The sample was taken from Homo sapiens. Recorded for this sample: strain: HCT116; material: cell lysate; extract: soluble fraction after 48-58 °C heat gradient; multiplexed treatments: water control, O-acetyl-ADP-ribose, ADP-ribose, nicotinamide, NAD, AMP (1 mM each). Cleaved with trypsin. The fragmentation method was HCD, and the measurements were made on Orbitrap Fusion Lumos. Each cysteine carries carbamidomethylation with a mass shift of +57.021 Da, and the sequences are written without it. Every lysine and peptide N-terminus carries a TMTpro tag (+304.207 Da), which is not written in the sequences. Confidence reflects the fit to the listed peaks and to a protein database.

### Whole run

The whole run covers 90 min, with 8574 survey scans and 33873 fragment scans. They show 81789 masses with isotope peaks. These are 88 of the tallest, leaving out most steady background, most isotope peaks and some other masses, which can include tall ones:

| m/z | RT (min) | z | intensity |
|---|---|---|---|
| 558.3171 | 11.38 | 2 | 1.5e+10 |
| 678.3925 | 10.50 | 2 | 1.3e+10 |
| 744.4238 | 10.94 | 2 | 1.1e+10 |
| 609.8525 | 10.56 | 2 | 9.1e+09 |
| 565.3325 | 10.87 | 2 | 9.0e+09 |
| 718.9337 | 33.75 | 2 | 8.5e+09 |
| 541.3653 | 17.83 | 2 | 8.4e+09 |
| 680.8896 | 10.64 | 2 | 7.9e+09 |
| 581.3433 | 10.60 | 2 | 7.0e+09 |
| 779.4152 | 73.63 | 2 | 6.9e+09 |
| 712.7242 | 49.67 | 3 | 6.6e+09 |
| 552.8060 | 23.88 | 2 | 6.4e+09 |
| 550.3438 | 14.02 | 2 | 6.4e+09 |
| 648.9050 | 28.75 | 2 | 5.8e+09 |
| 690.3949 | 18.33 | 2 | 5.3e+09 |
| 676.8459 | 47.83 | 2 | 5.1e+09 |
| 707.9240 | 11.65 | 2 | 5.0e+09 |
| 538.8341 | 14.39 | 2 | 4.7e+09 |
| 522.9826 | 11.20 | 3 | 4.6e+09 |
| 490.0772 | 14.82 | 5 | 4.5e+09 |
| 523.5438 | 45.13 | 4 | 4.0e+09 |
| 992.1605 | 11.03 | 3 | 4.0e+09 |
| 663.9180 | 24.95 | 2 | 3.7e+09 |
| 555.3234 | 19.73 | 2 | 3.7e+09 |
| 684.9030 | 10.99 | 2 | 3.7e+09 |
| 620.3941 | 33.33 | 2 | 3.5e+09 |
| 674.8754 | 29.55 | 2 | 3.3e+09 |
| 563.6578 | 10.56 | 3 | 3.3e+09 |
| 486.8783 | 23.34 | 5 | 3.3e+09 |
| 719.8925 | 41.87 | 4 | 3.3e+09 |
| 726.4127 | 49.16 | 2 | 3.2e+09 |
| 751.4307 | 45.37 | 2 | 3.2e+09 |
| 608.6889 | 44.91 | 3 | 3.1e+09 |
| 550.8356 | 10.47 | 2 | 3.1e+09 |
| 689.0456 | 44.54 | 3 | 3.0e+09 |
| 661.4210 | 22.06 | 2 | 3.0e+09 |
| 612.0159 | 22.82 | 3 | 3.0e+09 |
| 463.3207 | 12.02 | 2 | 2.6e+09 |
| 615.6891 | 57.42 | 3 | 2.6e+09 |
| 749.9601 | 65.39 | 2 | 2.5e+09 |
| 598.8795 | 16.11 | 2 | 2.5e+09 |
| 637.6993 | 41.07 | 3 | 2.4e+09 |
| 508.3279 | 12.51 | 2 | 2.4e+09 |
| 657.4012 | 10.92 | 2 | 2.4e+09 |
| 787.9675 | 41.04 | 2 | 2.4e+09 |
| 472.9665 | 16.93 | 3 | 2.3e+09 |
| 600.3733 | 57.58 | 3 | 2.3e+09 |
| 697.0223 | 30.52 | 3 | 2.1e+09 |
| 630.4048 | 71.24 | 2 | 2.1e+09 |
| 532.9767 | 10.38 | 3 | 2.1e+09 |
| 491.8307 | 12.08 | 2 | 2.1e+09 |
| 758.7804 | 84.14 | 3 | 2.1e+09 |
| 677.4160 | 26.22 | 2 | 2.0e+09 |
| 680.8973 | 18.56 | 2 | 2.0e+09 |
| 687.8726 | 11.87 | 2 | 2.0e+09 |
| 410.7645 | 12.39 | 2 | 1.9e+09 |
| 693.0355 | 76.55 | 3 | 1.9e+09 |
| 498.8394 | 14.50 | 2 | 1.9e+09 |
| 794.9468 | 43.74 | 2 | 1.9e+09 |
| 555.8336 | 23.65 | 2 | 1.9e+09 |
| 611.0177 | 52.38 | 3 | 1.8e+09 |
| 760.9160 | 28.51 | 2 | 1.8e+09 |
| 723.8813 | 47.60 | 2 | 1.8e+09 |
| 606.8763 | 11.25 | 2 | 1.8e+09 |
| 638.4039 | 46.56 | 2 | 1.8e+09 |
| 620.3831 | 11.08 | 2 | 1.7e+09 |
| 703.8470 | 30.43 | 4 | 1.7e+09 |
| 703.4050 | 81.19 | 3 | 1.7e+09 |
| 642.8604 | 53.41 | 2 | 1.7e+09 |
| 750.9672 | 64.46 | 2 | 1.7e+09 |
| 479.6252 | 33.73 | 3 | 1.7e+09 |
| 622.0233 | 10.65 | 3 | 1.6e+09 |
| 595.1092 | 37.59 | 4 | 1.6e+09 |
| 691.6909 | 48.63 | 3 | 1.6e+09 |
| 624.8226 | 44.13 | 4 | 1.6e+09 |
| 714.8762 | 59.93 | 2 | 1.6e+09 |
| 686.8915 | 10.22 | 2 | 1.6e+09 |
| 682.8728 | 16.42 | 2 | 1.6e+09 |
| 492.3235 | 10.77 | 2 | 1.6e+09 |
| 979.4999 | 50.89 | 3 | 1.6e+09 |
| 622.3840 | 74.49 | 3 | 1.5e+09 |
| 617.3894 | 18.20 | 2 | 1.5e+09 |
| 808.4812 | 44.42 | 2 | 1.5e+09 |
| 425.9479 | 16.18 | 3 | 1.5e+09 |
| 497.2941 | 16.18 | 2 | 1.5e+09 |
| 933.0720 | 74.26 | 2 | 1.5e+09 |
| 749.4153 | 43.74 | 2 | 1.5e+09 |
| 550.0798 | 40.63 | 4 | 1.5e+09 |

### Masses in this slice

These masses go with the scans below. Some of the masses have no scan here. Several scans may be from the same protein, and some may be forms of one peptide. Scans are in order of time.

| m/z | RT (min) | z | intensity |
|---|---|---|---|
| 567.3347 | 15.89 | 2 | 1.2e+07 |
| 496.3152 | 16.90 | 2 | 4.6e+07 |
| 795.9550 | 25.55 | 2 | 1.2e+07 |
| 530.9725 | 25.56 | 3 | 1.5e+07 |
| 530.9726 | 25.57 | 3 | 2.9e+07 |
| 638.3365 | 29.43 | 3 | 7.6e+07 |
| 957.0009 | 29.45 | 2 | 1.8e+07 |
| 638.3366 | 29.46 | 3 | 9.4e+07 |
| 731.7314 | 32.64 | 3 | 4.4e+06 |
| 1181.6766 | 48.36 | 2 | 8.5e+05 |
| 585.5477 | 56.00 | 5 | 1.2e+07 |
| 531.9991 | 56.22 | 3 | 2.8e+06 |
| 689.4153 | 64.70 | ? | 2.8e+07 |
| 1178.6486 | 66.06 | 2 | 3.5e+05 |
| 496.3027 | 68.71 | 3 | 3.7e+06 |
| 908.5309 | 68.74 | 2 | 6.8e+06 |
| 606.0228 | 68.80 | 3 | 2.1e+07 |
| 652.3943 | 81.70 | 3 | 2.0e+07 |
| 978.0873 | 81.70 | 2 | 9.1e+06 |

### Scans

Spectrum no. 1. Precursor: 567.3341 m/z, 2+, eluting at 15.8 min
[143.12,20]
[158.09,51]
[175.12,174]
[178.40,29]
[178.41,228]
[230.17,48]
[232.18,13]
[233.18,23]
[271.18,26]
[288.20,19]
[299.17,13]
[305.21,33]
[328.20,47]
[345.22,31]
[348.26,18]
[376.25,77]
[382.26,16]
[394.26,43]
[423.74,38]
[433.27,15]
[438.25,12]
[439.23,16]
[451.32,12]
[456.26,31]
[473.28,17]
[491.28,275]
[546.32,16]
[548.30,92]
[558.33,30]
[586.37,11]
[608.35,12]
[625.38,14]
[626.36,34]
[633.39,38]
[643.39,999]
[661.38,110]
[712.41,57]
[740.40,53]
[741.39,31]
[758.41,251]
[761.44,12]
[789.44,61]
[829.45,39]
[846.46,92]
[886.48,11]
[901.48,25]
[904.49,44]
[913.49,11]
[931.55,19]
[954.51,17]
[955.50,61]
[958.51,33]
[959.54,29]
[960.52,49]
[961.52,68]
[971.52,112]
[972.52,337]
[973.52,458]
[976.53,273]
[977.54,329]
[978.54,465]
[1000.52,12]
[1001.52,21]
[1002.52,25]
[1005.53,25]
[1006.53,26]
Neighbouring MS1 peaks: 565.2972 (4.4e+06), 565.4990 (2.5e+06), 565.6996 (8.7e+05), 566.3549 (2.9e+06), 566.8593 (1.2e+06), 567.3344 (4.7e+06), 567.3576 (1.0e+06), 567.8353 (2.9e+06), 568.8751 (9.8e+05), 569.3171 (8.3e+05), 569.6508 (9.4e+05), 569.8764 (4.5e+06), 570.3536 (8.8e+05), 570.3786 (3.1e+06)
What it could be:
1. AN[Deamidated]GIQGLR [near certain]
Source protein: Insulin-degrading enzyme (IDE, P14735)
Fragment matches: y1-17 at 158.09 | y1 at 175.12 | y2-17 at 271.18 | y2 at 288.20 | internal-GIQ at 299.17 | cleaved tag at 305.21 | y3-17 at 328.20 | y3 at 345.22 | a1 at 348.26 | b1 at 376.25 | y4-17 at 456.26 | y4 at 473.28 | b2 at 491.28 | b3 at 548.30 | p-18^2+ at 558.33 | y5 at 586.37 | y6-17 at 626.36 | a4 at 633.39 | y6 at 643.39 | b4 at 661.38 | y7-17 at 741.39 | y7 at 758.41 | a5 at 761.44 | b5 at 789.44 | b6 at 846.46

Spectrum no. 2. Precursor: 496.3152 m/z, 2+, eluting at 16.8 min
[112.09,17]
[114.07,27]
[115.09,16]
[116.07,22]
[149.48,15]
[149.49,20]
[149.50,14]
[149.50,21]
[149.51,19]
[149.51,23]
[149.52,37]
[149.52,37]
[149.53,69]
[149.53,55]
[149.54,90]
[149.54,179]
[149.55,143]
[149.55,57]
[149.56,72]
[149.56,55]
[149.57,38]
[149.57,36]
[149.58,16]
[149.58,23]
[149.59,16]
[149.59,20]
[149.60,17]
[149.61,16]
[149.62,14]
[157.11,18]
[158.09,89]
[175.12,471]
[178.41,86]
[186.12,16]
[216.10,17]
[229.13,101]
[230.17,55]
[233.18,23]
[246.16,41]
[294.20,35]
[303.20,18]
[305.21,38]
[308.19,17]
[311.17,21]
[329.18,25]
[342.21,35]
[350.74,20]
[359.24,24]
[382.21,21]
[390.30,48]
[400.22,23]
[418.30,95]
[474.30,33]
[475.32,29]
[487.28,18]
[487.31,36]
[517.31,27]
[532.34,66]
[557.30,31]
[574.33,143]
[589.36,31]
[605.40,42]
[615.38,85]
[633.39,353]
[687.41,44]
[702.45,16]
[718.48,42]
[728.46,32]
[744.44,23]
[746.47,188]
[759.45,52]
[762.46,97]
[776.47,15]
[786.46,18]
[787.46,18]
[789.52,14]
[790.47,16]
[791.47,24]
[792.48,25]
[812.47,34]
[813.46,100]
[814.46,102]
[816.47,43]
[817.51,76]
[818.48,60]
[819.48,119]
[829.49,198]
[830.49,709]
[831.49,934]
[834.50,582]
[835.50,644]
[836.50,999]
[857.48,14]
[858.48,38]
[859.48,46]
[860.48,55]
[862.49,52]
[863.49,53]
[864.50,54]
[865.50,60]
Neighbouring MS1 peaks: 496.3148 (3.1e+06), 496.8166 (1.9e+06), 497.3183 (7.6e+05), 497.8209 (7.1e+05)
What it could be:
1. LGGTLAR [near certain]
Source protein: Alpha-parvin (PARVA, Q9NVD7) (or a close relative)
Fragment matches: imm(R-17) at 112.09 | y1-18 at 157.11 | y1-17 at 158.09 | y1 at 175.12 | internal-GGT at 216.10 | y2-17 at 229.13 | y2 at 246.16 | cleaved tag at 305.21 | internal-GGTL at 329.18 | y3-17 at 342.21 | y3 at 359.24 | a1 at 390.30 | b1 at 418.30 | b2 at 475.32 | p-18^2+ at 487.31 | y5 at 517.31 | b3 at 532.34 | y6-17 at 557.30 | y6 at 574.33 | a4 at 605.40 | b4-18 at 615.38 | b4 at 633.39 | a5 at 718.48 | b5-18 at 728.46 | b5 at 746.47 | a6 at 789.52 | b6 at 817.51

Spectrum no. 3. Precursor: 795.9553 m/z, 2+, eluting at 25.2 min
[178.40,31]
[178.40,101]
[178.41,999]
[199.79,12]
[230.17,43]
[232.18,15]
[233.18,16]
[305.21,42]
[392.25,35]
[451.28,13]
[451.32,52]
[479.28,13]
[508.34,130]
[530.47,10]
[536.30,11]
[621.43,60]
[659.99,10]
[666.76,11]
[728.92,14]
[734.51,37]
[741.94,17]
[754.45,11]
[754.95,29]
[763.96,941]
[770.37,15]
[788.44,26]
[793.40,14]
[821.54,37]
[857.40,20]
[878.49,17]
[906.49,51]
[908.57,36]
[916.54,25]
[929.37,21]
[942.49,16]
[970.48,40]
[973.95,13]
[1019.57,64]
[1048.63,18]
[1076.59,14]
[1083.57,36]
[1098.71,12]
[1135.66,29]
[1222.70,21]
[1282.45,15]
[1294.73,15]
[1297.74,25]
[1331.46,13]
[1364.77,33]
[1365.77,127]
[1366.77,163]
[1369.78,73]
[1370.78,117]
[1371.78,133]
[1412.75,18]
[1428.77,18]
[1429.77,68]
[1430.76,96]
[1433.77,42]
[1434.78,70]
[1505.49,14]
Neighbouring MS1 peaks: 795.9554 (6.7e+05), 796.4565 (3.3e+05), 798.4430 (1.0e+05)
What it could be:
1. SSGM[Oxidation]SSLLGK [very likely]
Source protein: Craniofacial development protein 1 (CFDP1, Q9UEE9)
Fragment matches: cleaved tag at 305.21 | b1 at 392.25 | a2 at 451.28 | y1 at 451.32 | b2 at 479.28 | y2 at 508.34 | b3 at 536.30 | y3 at 621.43 | y4 at 734.51 | p-64^2+ at 763.96 | b5 at 770.37 | b6-64 at 793.40 | y5 at 821.54 | b6 at 857.40 | b7-64 at 906.49 | y6 at 908.57 | a7 at 942.49 | b7 at 970.48 | b8-64 at 1019.57 | y8-64 at 1048.63 | b9-64 at 1076.59 | b8 at 1083.57 | y9-64 at 1135.66

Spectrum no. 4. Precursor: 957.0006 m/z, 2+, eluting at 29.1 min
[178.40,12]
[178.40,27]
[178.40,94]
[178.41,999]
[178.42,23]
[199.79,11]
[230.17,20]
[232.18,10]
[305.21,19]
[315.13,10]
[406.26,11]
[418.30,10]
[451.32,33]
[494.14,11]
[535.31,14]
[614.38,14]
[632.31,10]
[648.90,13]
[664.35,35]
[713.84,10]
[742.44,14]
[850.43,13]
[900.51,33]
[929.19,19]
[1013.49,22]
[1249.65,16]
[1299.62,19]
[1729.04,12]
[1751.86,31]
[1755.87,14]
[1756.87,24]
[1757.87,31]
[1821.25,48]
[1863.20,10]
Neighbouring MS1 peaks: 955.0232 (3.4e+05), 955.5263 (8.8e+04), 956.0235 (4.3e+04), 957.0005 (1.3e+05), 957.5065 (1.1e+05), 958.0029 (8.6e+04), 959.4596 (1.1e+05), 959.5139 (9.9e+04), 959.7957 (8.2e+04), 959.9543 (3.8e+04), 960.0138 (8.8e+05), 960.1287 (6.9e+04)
What it could be:
1. TEEWYGTQYK [very likely]
Source protein: Insulin-degrading enzyme (IDE, P14735)
Fragment matches: cleaved tag at 305.21 | b1 at 406.26 | y1 at 451.32 | b2 at 535.31 | y2 at 614.38 | b3 at 664.35 | y3 at 742.44 | b4 at 850.43 | y5 at 900.51 | b5 at 1013.49 | y7 at 1249.65 | b8 at 1299.62

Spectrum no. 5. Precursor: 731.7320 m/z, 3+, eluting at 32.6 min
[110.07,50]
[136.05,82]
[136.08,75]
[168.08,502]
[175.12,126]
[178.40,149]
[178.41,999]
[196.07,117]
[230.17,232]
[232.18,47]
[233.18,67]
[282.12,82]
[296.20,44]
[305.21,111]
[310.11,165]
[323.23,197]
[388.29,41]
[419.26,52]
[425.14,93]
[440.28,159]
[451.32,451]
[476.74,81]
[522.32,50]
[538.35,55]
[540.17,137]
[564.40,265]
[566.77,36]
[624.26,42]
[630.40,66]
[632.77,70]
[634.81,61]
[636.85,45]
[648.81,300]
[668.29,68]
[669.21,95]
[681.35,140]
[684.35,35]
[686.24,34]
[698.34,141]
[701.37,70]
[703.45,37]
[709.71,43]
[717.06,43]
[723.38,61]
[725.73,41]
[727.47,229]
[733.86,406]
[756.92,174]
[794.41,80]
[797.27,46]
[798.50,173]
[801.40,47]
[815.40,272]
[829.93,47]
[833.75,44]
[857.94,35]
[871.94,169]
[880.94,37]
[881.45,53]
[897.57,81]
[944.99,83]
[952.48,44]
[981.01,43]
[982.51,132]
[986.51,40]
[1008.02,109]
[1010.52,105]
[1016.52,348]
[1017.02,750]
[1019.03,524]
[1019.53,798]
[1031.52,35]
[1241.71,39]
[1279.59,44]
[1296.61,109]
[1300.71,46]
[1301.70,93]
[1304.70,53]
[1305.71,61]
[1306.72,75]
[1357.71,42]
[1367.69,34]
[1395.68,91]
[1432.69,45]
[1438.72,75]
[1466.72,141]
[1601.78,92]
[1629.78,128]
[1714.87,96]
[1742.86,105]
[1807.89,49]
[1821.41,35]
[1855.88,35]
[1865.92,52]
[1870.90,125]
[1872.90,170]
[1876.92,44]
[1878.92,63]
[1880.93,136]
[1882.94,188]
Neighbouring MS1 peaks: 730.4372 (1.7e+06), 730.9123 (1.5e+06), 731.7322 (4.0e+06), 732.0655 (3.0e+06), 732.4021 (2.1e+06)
What it could be:
1. NFDRDNTEVAYLK [near certain]
Source protein: Insulin-degrading enzyme (IDE, P14735)
Fragment matches: imm(Y) at 136.08 | cleaved tag at 305.21 | b1 at 419.26 | y1 at 451.32 | b5^2+ at 476.74 | y2 at 564.40 | b8^2+ at 648.81 | b3 at 681.35 | b9^2+ at 698.34 | p-18^3+ at 725.73 | y3 at 727.47 | b10^2+ at 733.86 | y10^2+ at 756.92 | y4 at 798.50 | b11^2+ at 815.40 | b12^2+ at 871.94 | y5 at 897.57 | b5 at 952.48 | y8 at 1241.71 | b8-17 at 1279.59 | b8 at 1296.61 | a9 at 1367.69 | b9 at 1395.68 | a10 at 1438.72 | b10 at 1466.72 | a11 at 1601.78 | b11 at 1629.78 | a12 at 1714.87 | b12 at 1742.86

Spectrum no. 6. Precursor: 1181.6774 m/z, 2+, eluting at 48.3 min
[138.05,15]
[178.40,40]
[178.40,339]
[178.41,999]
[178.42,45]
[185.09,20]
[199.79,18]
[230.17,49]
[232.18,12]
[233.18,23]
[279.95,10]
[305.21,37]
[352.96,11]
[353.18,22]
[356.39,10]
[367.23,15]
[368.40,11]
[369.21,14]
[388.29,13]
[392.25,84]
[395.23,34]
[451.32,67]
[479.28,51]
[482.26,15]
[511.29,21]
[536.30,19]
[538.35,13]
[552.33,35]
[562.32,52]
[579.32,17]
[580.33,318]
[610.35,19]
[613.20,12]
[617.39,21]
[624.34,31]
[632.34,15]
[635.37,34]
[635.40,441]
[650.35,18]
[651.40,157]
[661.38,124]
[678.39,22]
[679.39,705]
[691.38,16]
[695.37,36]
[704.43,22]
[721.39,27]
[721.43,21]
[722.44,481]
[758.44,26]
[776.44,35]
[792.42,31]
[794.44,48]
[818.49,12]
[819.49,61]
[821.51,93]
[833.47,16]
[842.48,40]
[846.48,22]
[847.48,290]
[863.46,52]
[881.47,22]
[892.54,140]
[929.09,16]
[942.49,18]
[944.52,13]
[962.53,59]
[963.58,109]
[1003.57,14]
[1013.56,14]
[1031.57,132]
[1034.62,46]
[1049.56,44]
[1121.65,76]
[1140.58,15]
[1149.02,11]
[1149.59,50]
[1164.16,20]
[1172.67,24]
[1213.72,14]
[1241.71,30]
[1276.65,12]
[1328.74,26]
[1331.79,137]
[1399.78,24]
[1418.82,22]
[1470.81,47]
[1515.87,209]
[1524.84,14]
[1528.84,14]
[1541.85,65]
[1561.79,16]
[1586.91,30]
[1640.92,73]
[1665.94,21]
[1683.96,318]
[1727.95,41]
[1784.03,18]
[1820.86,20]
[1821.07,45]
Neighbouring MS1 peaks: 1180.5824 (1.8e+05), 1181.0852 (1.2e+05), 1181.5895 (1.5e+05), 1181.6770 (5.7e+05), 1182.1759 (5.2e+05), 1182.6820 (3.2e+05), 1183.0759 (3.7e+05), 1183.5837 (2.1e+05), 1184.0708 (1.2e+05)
What it could be:
1. SSTVPAPSPLSAAAVSPSK [near certain]
Source protein: Reticulon-4 (RTN4, Q9NQC3)
Fragment matches: internal-PS at 185.09 | cleaved tag at 305.21 | internal-PAPS at 353.18 | internal-TVPA at 369.21 | b1 at 392.25 | internal-PSPL at 395.23 | y1 at 451.32 | b2 at 479.28 | internal-PSPLS at 482.26 | internal-PLSAAA at 511.29 | y2 at 538.35 | a3 at 552.33 | b3-18 at 562.32 | b3 at 580.33 | y3-18 at 617.39 | y3 at 635.40 | a4 at 651.40 | b4-18 at 661.38 | b4 at 679.39 | y4-18 at 704.43 | y4 at 722.44 | y13^2+ at 758.44 | b5 at 776.44 | a6 at 819.49 | y5 at 821.51 | y15-18^2+ at 833.47 | y15^2+ at 842.48 | b6 at 847.48 | y6 at 892.54 | y7 at 963.58 | a8 at 1003.57 | b8-18 at 1013.56 | b8 at 1031.57 | y8 at 1034.62 | y9 at 1121.65 | p-18^2+ at 1172.67 | a10 at 1213.72 | b10 at 1241.71 | b11 at 1328.74 | y11 at 1331.79 | b12 at 1399.78 | y12 at 1418.82 | b13 at 1470.81 | y13 at 1515.87 | b14 at 1541.85 | y14 at 1586.91 | b15 at 1640.92 | y15-18 at 1665.94 | y15 at 1683.96 | b16 at 1727.95

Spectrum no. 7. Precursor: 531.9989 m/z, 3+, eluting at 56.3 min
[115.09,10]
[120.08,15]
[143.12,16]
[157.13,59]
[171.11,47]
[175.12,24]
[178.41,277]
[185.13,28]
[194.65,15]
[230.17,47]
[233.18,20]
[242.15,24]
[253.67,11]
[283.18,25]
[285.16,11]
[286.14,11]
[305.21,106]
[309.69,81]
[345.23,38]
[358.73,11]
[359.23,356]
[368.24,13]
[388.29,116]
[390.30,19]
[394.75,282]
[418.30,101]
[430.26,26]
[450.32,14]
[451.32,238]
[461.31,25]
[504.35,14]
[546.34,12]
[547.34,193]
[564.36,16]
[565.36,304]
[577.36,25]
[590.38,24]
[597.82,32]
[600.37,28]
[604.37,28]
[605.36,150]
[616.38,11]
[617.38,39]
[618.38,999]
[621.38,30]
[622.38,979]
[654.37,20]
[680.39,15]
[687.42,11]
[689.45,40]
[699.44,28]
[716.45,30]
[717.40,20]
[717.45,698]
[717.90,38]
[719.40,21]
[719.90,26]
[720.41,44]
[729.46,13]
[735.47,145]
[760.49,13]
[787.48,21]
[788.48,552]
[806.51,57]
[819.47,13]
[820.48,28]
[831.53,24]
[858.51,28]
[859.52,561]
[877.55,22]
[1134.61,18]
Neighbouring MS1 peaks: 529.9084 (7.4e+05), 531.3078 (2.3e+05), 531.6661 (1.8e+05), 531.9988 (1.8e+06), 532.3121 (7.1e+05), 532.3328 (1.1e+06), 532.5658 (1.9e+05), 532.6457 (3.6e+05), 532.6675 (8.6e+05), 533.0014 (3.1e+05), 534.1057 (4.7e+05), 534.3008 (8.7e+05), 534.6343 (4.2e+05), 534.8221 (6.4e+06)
What it could be:
1. LEAVAALGNK [near certain]
Source protein: Interleukin enhancer-binding factor 2 (ILF2, Q12905)
Fragment matches: internal-AV-28 at 143.12 | internal-AL-28 at 157.13 | internal-AV at 171.11 | internal-AL at 185.13 | internal-AVA at 242.15 | y2^2+ at 283.18 | internal-LGN at 285.16 | cleaved tag at 305.21 | y4^2+ at 368.24 | a1 at 390.30 | b1 at 418.30 | y1 at 451.32 | b2 at 547.34 | y2 at 565.36 | a3 at 590.38 | b3-18 at 600.37 | y3-18 at 604.37 | y3-17 at 605.36 | b3 at 618.38 | y3 at 622.38 | a4 at 689.45 | b4-18 at 699.44 | b4 at 717.45 | y4 at 735.47 | a5 at 760.49 | b5 at 788.48 | y5 at 806.51 | a6 at 831.53 | b6 at 859.52 | y6 at 877.55

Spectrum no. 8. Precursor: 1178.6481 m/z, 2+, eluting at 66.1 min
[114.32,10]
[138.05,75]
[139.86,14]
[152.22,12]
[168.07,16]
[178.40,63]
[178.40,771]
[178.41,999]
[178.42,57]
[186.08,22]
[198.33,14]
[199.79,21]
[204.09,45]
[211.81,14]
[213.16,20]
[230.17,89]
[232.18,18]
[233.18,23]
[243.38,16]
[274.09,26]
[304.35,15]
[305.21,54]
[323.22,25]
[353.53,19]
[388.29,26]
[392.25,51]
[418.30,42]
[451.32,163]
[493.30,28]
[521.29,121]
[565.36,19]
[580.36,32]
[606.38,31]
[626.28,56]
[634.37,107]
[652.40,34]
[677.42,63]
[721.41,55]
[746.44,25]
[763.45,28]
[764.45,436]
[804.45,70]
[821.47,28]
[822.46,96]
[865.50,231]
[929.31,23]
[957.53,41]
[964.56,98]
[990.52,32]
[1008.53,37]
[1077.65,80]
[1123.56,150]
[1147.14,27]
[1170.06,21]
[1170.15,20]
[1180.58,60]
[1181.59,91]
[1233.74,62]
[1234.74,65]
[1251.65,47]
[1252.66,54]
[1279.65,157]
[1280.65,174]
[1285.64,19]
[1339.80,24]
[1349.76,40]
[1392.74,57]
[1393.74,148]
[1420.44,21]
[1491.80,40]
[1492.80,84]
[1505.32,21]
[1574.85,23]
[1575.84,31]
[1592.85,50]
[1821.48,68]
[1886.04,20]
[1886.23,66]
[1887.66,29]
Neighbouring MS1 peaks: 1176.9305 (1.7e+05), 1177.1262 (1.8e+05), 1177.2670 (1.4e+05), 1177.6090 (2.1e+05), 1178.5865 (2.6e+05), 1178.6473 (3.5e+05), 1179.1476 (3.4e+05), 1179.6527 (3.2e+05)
What it could be:
1. SEISTWDGVIVTPSEK [near certain]
Source protein: Interleukin enhancer-binding factor 2 (ILF2, Q12905)
Fragment matches: cleaved tag at 305.21 | b1 at 392.25 | y1 at 451.32 | a2 at 493.30 | b2 at 521.29 | y2 at 580.36 | a3 at 606.38 | b3 at 634.37 | b4 at 721.41 | y4-18 at 746.44 | y4 at 764.45 | b5-18 at 804.45 | b5 at 822.46 | y5 at 865.50 | y6 at 964.56 | b6-18 at 990.52 | b6 at 1008.53 | y7 at 1077.65 | b7 at 1123.56 | b8 at 1180.58 | y9 at 1233.74 | y9 isotope at 1234.74 | a9 at 1251.65 | a9 isotope at 1252.66 | b9 at 1279.65 | b9 isotope at 1280.65 | b10 at 1392.74 | b11 at 1491.80 | b12-18 at 1574.85 | b12-18 isotope at 1575.84 | b12 at 1592.85

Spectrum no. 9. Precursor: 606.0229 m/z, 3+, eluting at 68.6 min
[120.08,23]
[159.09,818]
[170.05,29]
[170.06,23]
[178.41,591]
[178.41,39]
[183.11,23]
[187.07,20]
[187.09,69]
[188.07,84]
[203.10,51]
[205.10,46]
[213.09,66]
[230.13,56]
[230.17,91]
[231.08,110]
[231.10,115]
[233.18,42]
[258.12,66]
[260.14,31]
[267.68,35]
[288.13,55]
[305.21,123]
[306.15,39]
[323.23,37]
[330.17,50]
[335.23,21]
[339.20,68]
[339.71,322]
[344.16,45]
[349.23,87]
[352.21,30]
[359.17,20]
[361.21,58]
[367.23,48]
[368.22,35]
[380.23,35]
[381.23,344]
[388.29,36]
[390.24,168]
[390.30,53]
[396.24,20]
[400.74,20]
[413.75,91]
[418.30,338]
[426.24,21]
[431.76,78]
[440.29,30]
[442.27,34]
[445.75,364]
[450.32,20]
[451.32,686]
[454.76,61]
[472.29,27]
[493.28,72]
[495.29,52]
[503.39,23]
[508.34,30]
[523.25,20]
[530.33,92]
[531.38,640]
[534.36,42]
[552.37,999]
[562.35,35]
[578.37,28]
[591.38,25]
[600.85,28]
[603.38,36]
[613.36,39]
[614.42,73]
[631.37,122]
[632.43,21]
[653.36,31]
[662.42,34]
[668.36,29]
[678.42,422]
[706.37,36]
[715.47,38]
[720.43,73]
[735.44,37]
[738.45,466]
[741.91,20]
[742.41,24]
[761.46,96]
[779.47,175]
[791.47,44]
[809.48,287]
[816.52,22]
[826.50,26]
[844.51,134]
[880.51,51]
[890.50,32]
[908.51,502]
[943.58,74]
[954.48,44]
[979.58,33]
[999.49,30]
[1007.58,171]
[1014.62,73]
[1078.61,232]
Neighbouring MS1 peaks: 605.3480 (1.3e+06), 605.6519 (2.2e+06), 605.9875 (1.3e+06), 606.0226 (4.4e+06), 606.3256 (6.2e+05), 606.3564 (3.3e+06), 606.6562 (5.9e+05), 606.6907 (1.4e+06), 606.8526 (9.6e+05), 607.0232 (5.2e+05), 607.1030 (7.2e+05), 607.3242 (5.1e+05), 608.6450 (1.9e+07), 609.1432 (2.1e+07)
What it could be:
1. LLM[Oxidation]TEVAWTK [near certain]
Source protein: Insulin-degrading enzyme (IDE, P14735)
Fragment matches: imm(W) at 159.09 | internal-TE-28 at 203.10 | internal-TE-18 at 213.09 | internal-AW-28 at 230.13 | internal-TE at 231.10 | internal-AW at 258.12 | internal-WT-28 at 260.14 | y2-18^2+ at 267.68 | internal-WT at 288.13 | cleaved tag at 305.21 | internal-TEV at 330.17 | internal-AWT at 359.17 | y3-17^2+ at 361.21 | a1 at 390.30 | y4-18^2+ at 396.24 | b1 at 418.30 | y1 at 451.32 | a2 at 503.39 | b2 at 531.38 | y2-18 at 534.36 | y2 at 552.37 | b3-64 at 614.42 | b3 at 678.42 | b4-64 at 715.47 | y3-18 at 720.43 | y3 at 738.45 | b4-18 at 761.46 | b4 at 779.47 | y4-18 at 791.47 | y4 at 809.48 | b5-64 at 844.51 | a5 at 880.51 | b5-18 at 890.50 | b5 at 908.51 | b6-64 at 943.58 | a6 at 979.58 | b6 at 1007.58 | b7-64 at 1014.62 | b7 at 1078.61

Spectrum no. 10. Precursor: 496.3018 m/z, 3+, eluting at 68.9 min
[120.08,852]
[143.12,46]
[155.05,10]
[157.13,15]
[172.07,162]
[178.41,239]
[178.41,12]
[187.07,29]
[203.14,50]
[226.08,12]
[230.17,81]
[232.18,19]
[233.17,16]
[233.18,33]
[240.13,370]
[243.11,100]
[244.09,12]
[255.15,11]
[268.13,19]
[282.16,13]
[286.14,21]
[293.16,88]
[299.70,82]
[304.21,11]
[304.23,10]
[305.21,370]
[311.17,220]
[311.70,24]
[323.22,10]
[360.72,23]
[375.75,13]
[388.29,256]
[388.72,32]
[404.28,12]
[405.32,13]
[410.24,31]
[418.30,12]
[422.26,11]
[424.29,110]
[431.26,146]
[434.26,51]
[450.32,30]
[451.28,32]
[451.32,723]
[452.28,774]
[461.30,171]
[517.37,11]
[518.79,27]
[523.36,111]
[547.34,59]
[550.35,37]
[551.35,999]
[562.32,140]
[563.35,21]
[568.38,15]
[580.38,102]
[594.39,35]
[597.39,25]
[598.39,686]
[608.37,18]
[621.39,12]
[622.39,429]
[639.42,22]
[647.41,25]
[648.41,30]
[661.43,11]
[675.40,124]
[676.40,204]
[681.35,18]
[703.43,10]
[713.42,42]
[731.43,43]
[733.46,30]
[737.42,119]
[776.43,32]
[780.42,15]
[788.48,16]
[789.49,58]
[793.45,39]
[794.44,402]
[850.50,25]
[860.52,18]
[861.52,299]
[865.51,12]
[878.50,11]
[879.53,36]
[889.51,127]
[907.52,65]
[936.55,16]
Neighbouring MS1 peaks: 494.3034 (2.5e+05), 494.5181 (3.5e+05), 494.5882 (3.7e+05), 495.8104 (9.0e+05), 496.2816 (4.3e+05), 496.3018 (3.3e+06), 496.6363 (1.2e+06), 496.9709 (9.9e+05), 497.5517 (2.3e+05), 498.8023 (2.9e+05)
What it could be:
1. FVADLWK [near certain]
Source protein: Myosin-11 (MYH11, P35749)
Fragment matches: imm(F) at 120.08 | internal-AD at 187.07 | internal-VAD at 286.14 | cleaved tag at 305.21 | y3^2+ at 375.75 | a1 at 424.29 | y1 at 451.32 | b1 at 452.28 | a2 at 523.36 | b2 at 551.35 | a3 at 594.39 | b3 at 622.39 | y3-17 at 733.46 | b4 at 737.42 | b5 at 850.50 | y4 at 865.51 | y5 at 936.55

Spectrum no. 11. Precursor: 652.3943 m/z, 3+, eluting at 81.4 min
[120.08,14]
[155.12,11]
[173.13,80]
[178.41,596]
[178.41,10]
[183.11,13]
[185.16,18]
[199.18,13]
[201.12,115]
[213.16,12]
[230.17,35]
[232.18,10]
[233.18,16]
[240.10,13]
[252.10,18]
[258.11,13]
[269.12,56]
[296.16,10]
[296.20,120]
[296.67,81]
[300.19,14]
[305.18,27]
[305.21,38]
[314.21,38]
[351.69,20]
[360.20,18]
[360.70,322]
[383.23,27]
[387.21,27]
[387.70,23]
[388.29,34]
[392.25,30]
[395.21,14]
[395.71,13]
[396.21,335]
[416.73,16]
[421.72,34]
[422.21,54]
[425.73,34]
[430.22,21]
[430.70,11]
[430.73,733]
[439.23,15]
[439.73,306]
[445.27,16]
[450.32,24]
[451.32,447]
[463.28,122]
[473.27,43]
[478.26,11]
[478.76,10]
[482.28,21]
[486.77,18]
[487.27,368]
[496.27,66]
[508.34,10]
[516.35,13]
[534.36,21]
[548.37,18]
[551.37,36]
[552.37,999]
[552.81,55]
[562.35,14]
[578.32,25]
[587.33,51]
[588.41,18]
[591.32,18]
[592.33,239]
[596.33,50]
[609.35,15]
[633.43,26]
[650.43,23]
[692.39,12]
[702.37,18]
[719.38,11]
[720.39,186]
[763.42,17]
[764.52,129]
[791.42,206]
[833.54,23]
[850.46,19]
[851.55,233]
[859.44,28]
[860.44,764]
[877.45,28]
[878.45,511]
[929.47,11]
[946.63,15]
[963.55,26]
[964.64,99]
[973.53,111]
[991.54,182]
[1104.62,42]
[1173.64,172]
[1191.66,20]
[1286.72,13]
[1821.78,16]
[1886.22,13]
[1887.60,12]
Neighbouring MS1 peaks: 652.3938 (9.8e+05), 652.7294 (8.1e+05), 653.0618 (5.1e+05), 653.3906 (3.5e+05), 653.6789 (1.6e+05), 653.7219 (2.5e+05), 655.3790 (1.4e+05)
What it could be:
1. SAEQASILSLVTK [near certain]
Source protein: Interleukin enhancer-binding factor 2 (ILF2, Q12905)
Fragment matches: internal-SI-28 at 173.13 | internal-SI-18 at 183.11 | internal-LV-28 at 185.16 | internal-SI at 201.12 | internal-LV at 213.16 | internal-EQ-18 at 240.10 | internal-EQ at 258.11 | internal-SIL-18 at 296.20 | internal-SLV at 300.19 | cleaved tag at 305.21 | internal-SIL at 314.21 | b1 at 392.25 | b2-18 at 445.27 | y1 at 451.32 | b2 at 463.28 | y2-18 at 534.36 | y2 at 552.37 | b3 at 592.33 | y3-18 at 633.43 | a4 at 692.39 | b4-18 at 702.37 | b4 at 720.39 | a5 at 763.42 | y4 at 764.52 | b5 at 791.42 | y5-18 at 833.54 | a6 at 850.46 | y5 at 851.55 | b6-18 at 860.44 | b6 at 878.45 | y6-18 at 946.63 | a7 at 963.55 | y6 at 964.64 | b7-18 at 973.53 | b7 at 991.54 | b8 at 1104.62 | b9-18 at 1173.64 | b9 at 1191.66 | b10-18 at 1286.72

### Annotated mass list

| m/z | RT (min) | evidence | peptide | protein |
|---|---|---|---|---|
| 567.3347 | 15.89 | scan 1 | AN[Deamidated]GIQGLR | IDE |
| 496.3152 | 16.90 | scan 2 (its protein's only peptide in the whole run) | LGGTLAR | PARVA (or a close relative) (rests on one peptide) |
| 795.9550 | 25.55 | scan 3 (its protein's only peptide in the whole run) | SSGM[Oxidation]SSLLGK | CFDP1 (rests on one peptide) |
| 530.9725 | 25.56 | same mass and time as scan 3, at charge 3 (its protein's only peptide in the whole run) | SSGM[Oxidation]SSLLGK | CFDP1 (rests on one peptide) |
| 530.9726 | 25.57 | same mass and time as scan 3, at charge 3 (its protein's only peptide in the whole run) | SSGM[Oxidation]SSLLGK | CFDP1 (rests on one peptide) |
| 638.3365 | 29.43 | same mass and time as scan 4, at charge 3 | TEEWYGTQYK | IDE |
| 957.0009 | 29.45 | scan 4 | TEEWYGTQYK | IDE |
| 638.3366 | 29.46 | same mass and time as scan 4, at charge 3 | TEEWYGTQYK | IDE |
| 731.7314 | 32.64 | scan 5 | NFDRDNTEVAYLK | IDE |
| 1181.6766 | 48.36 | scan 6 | SSTVPAPSPLSAAAVSPSK | RTN4 |
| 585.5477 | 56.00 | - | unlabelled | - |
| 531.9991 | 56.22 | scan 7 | LEAVAALGNK | ILF2 |
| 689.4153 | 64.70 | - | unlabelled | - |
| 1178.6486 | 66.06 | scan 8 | SEISTWDGVIVTPSEK | ILF2 |
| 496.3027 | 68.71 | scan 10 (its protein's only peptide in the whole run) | FVADLWK | MYH11 (rests on one peptide) |
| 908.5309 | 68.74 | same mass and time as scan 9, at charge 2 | LLM[Oxidation]TEVAWTK | IDE |
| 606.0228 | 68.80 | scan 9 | LLM[Oxidation]TEVAWTK | IDE |
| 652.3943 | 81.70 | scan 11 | SAEQASILSLVTK | ILF2 |
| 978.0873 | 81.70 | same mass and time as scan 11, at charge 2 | SAEQASILSLVTK | ILF2 |

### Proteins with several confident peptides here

- Scans 1, 4, 5 and 9: 4 peptides of Insulin-degrading enzyme (IDE, P14735). These scans cover residues 492-501, 688-697, 840-847 and 917-929 of its 1019 residues.
- Scans 7, 8 and 11: 3 peptides of Interleukin enhancer-binding factor 2 (ILF2, Q12905). These scans cover residues 68-80, 132-141 and 341-356 of its 390 residues.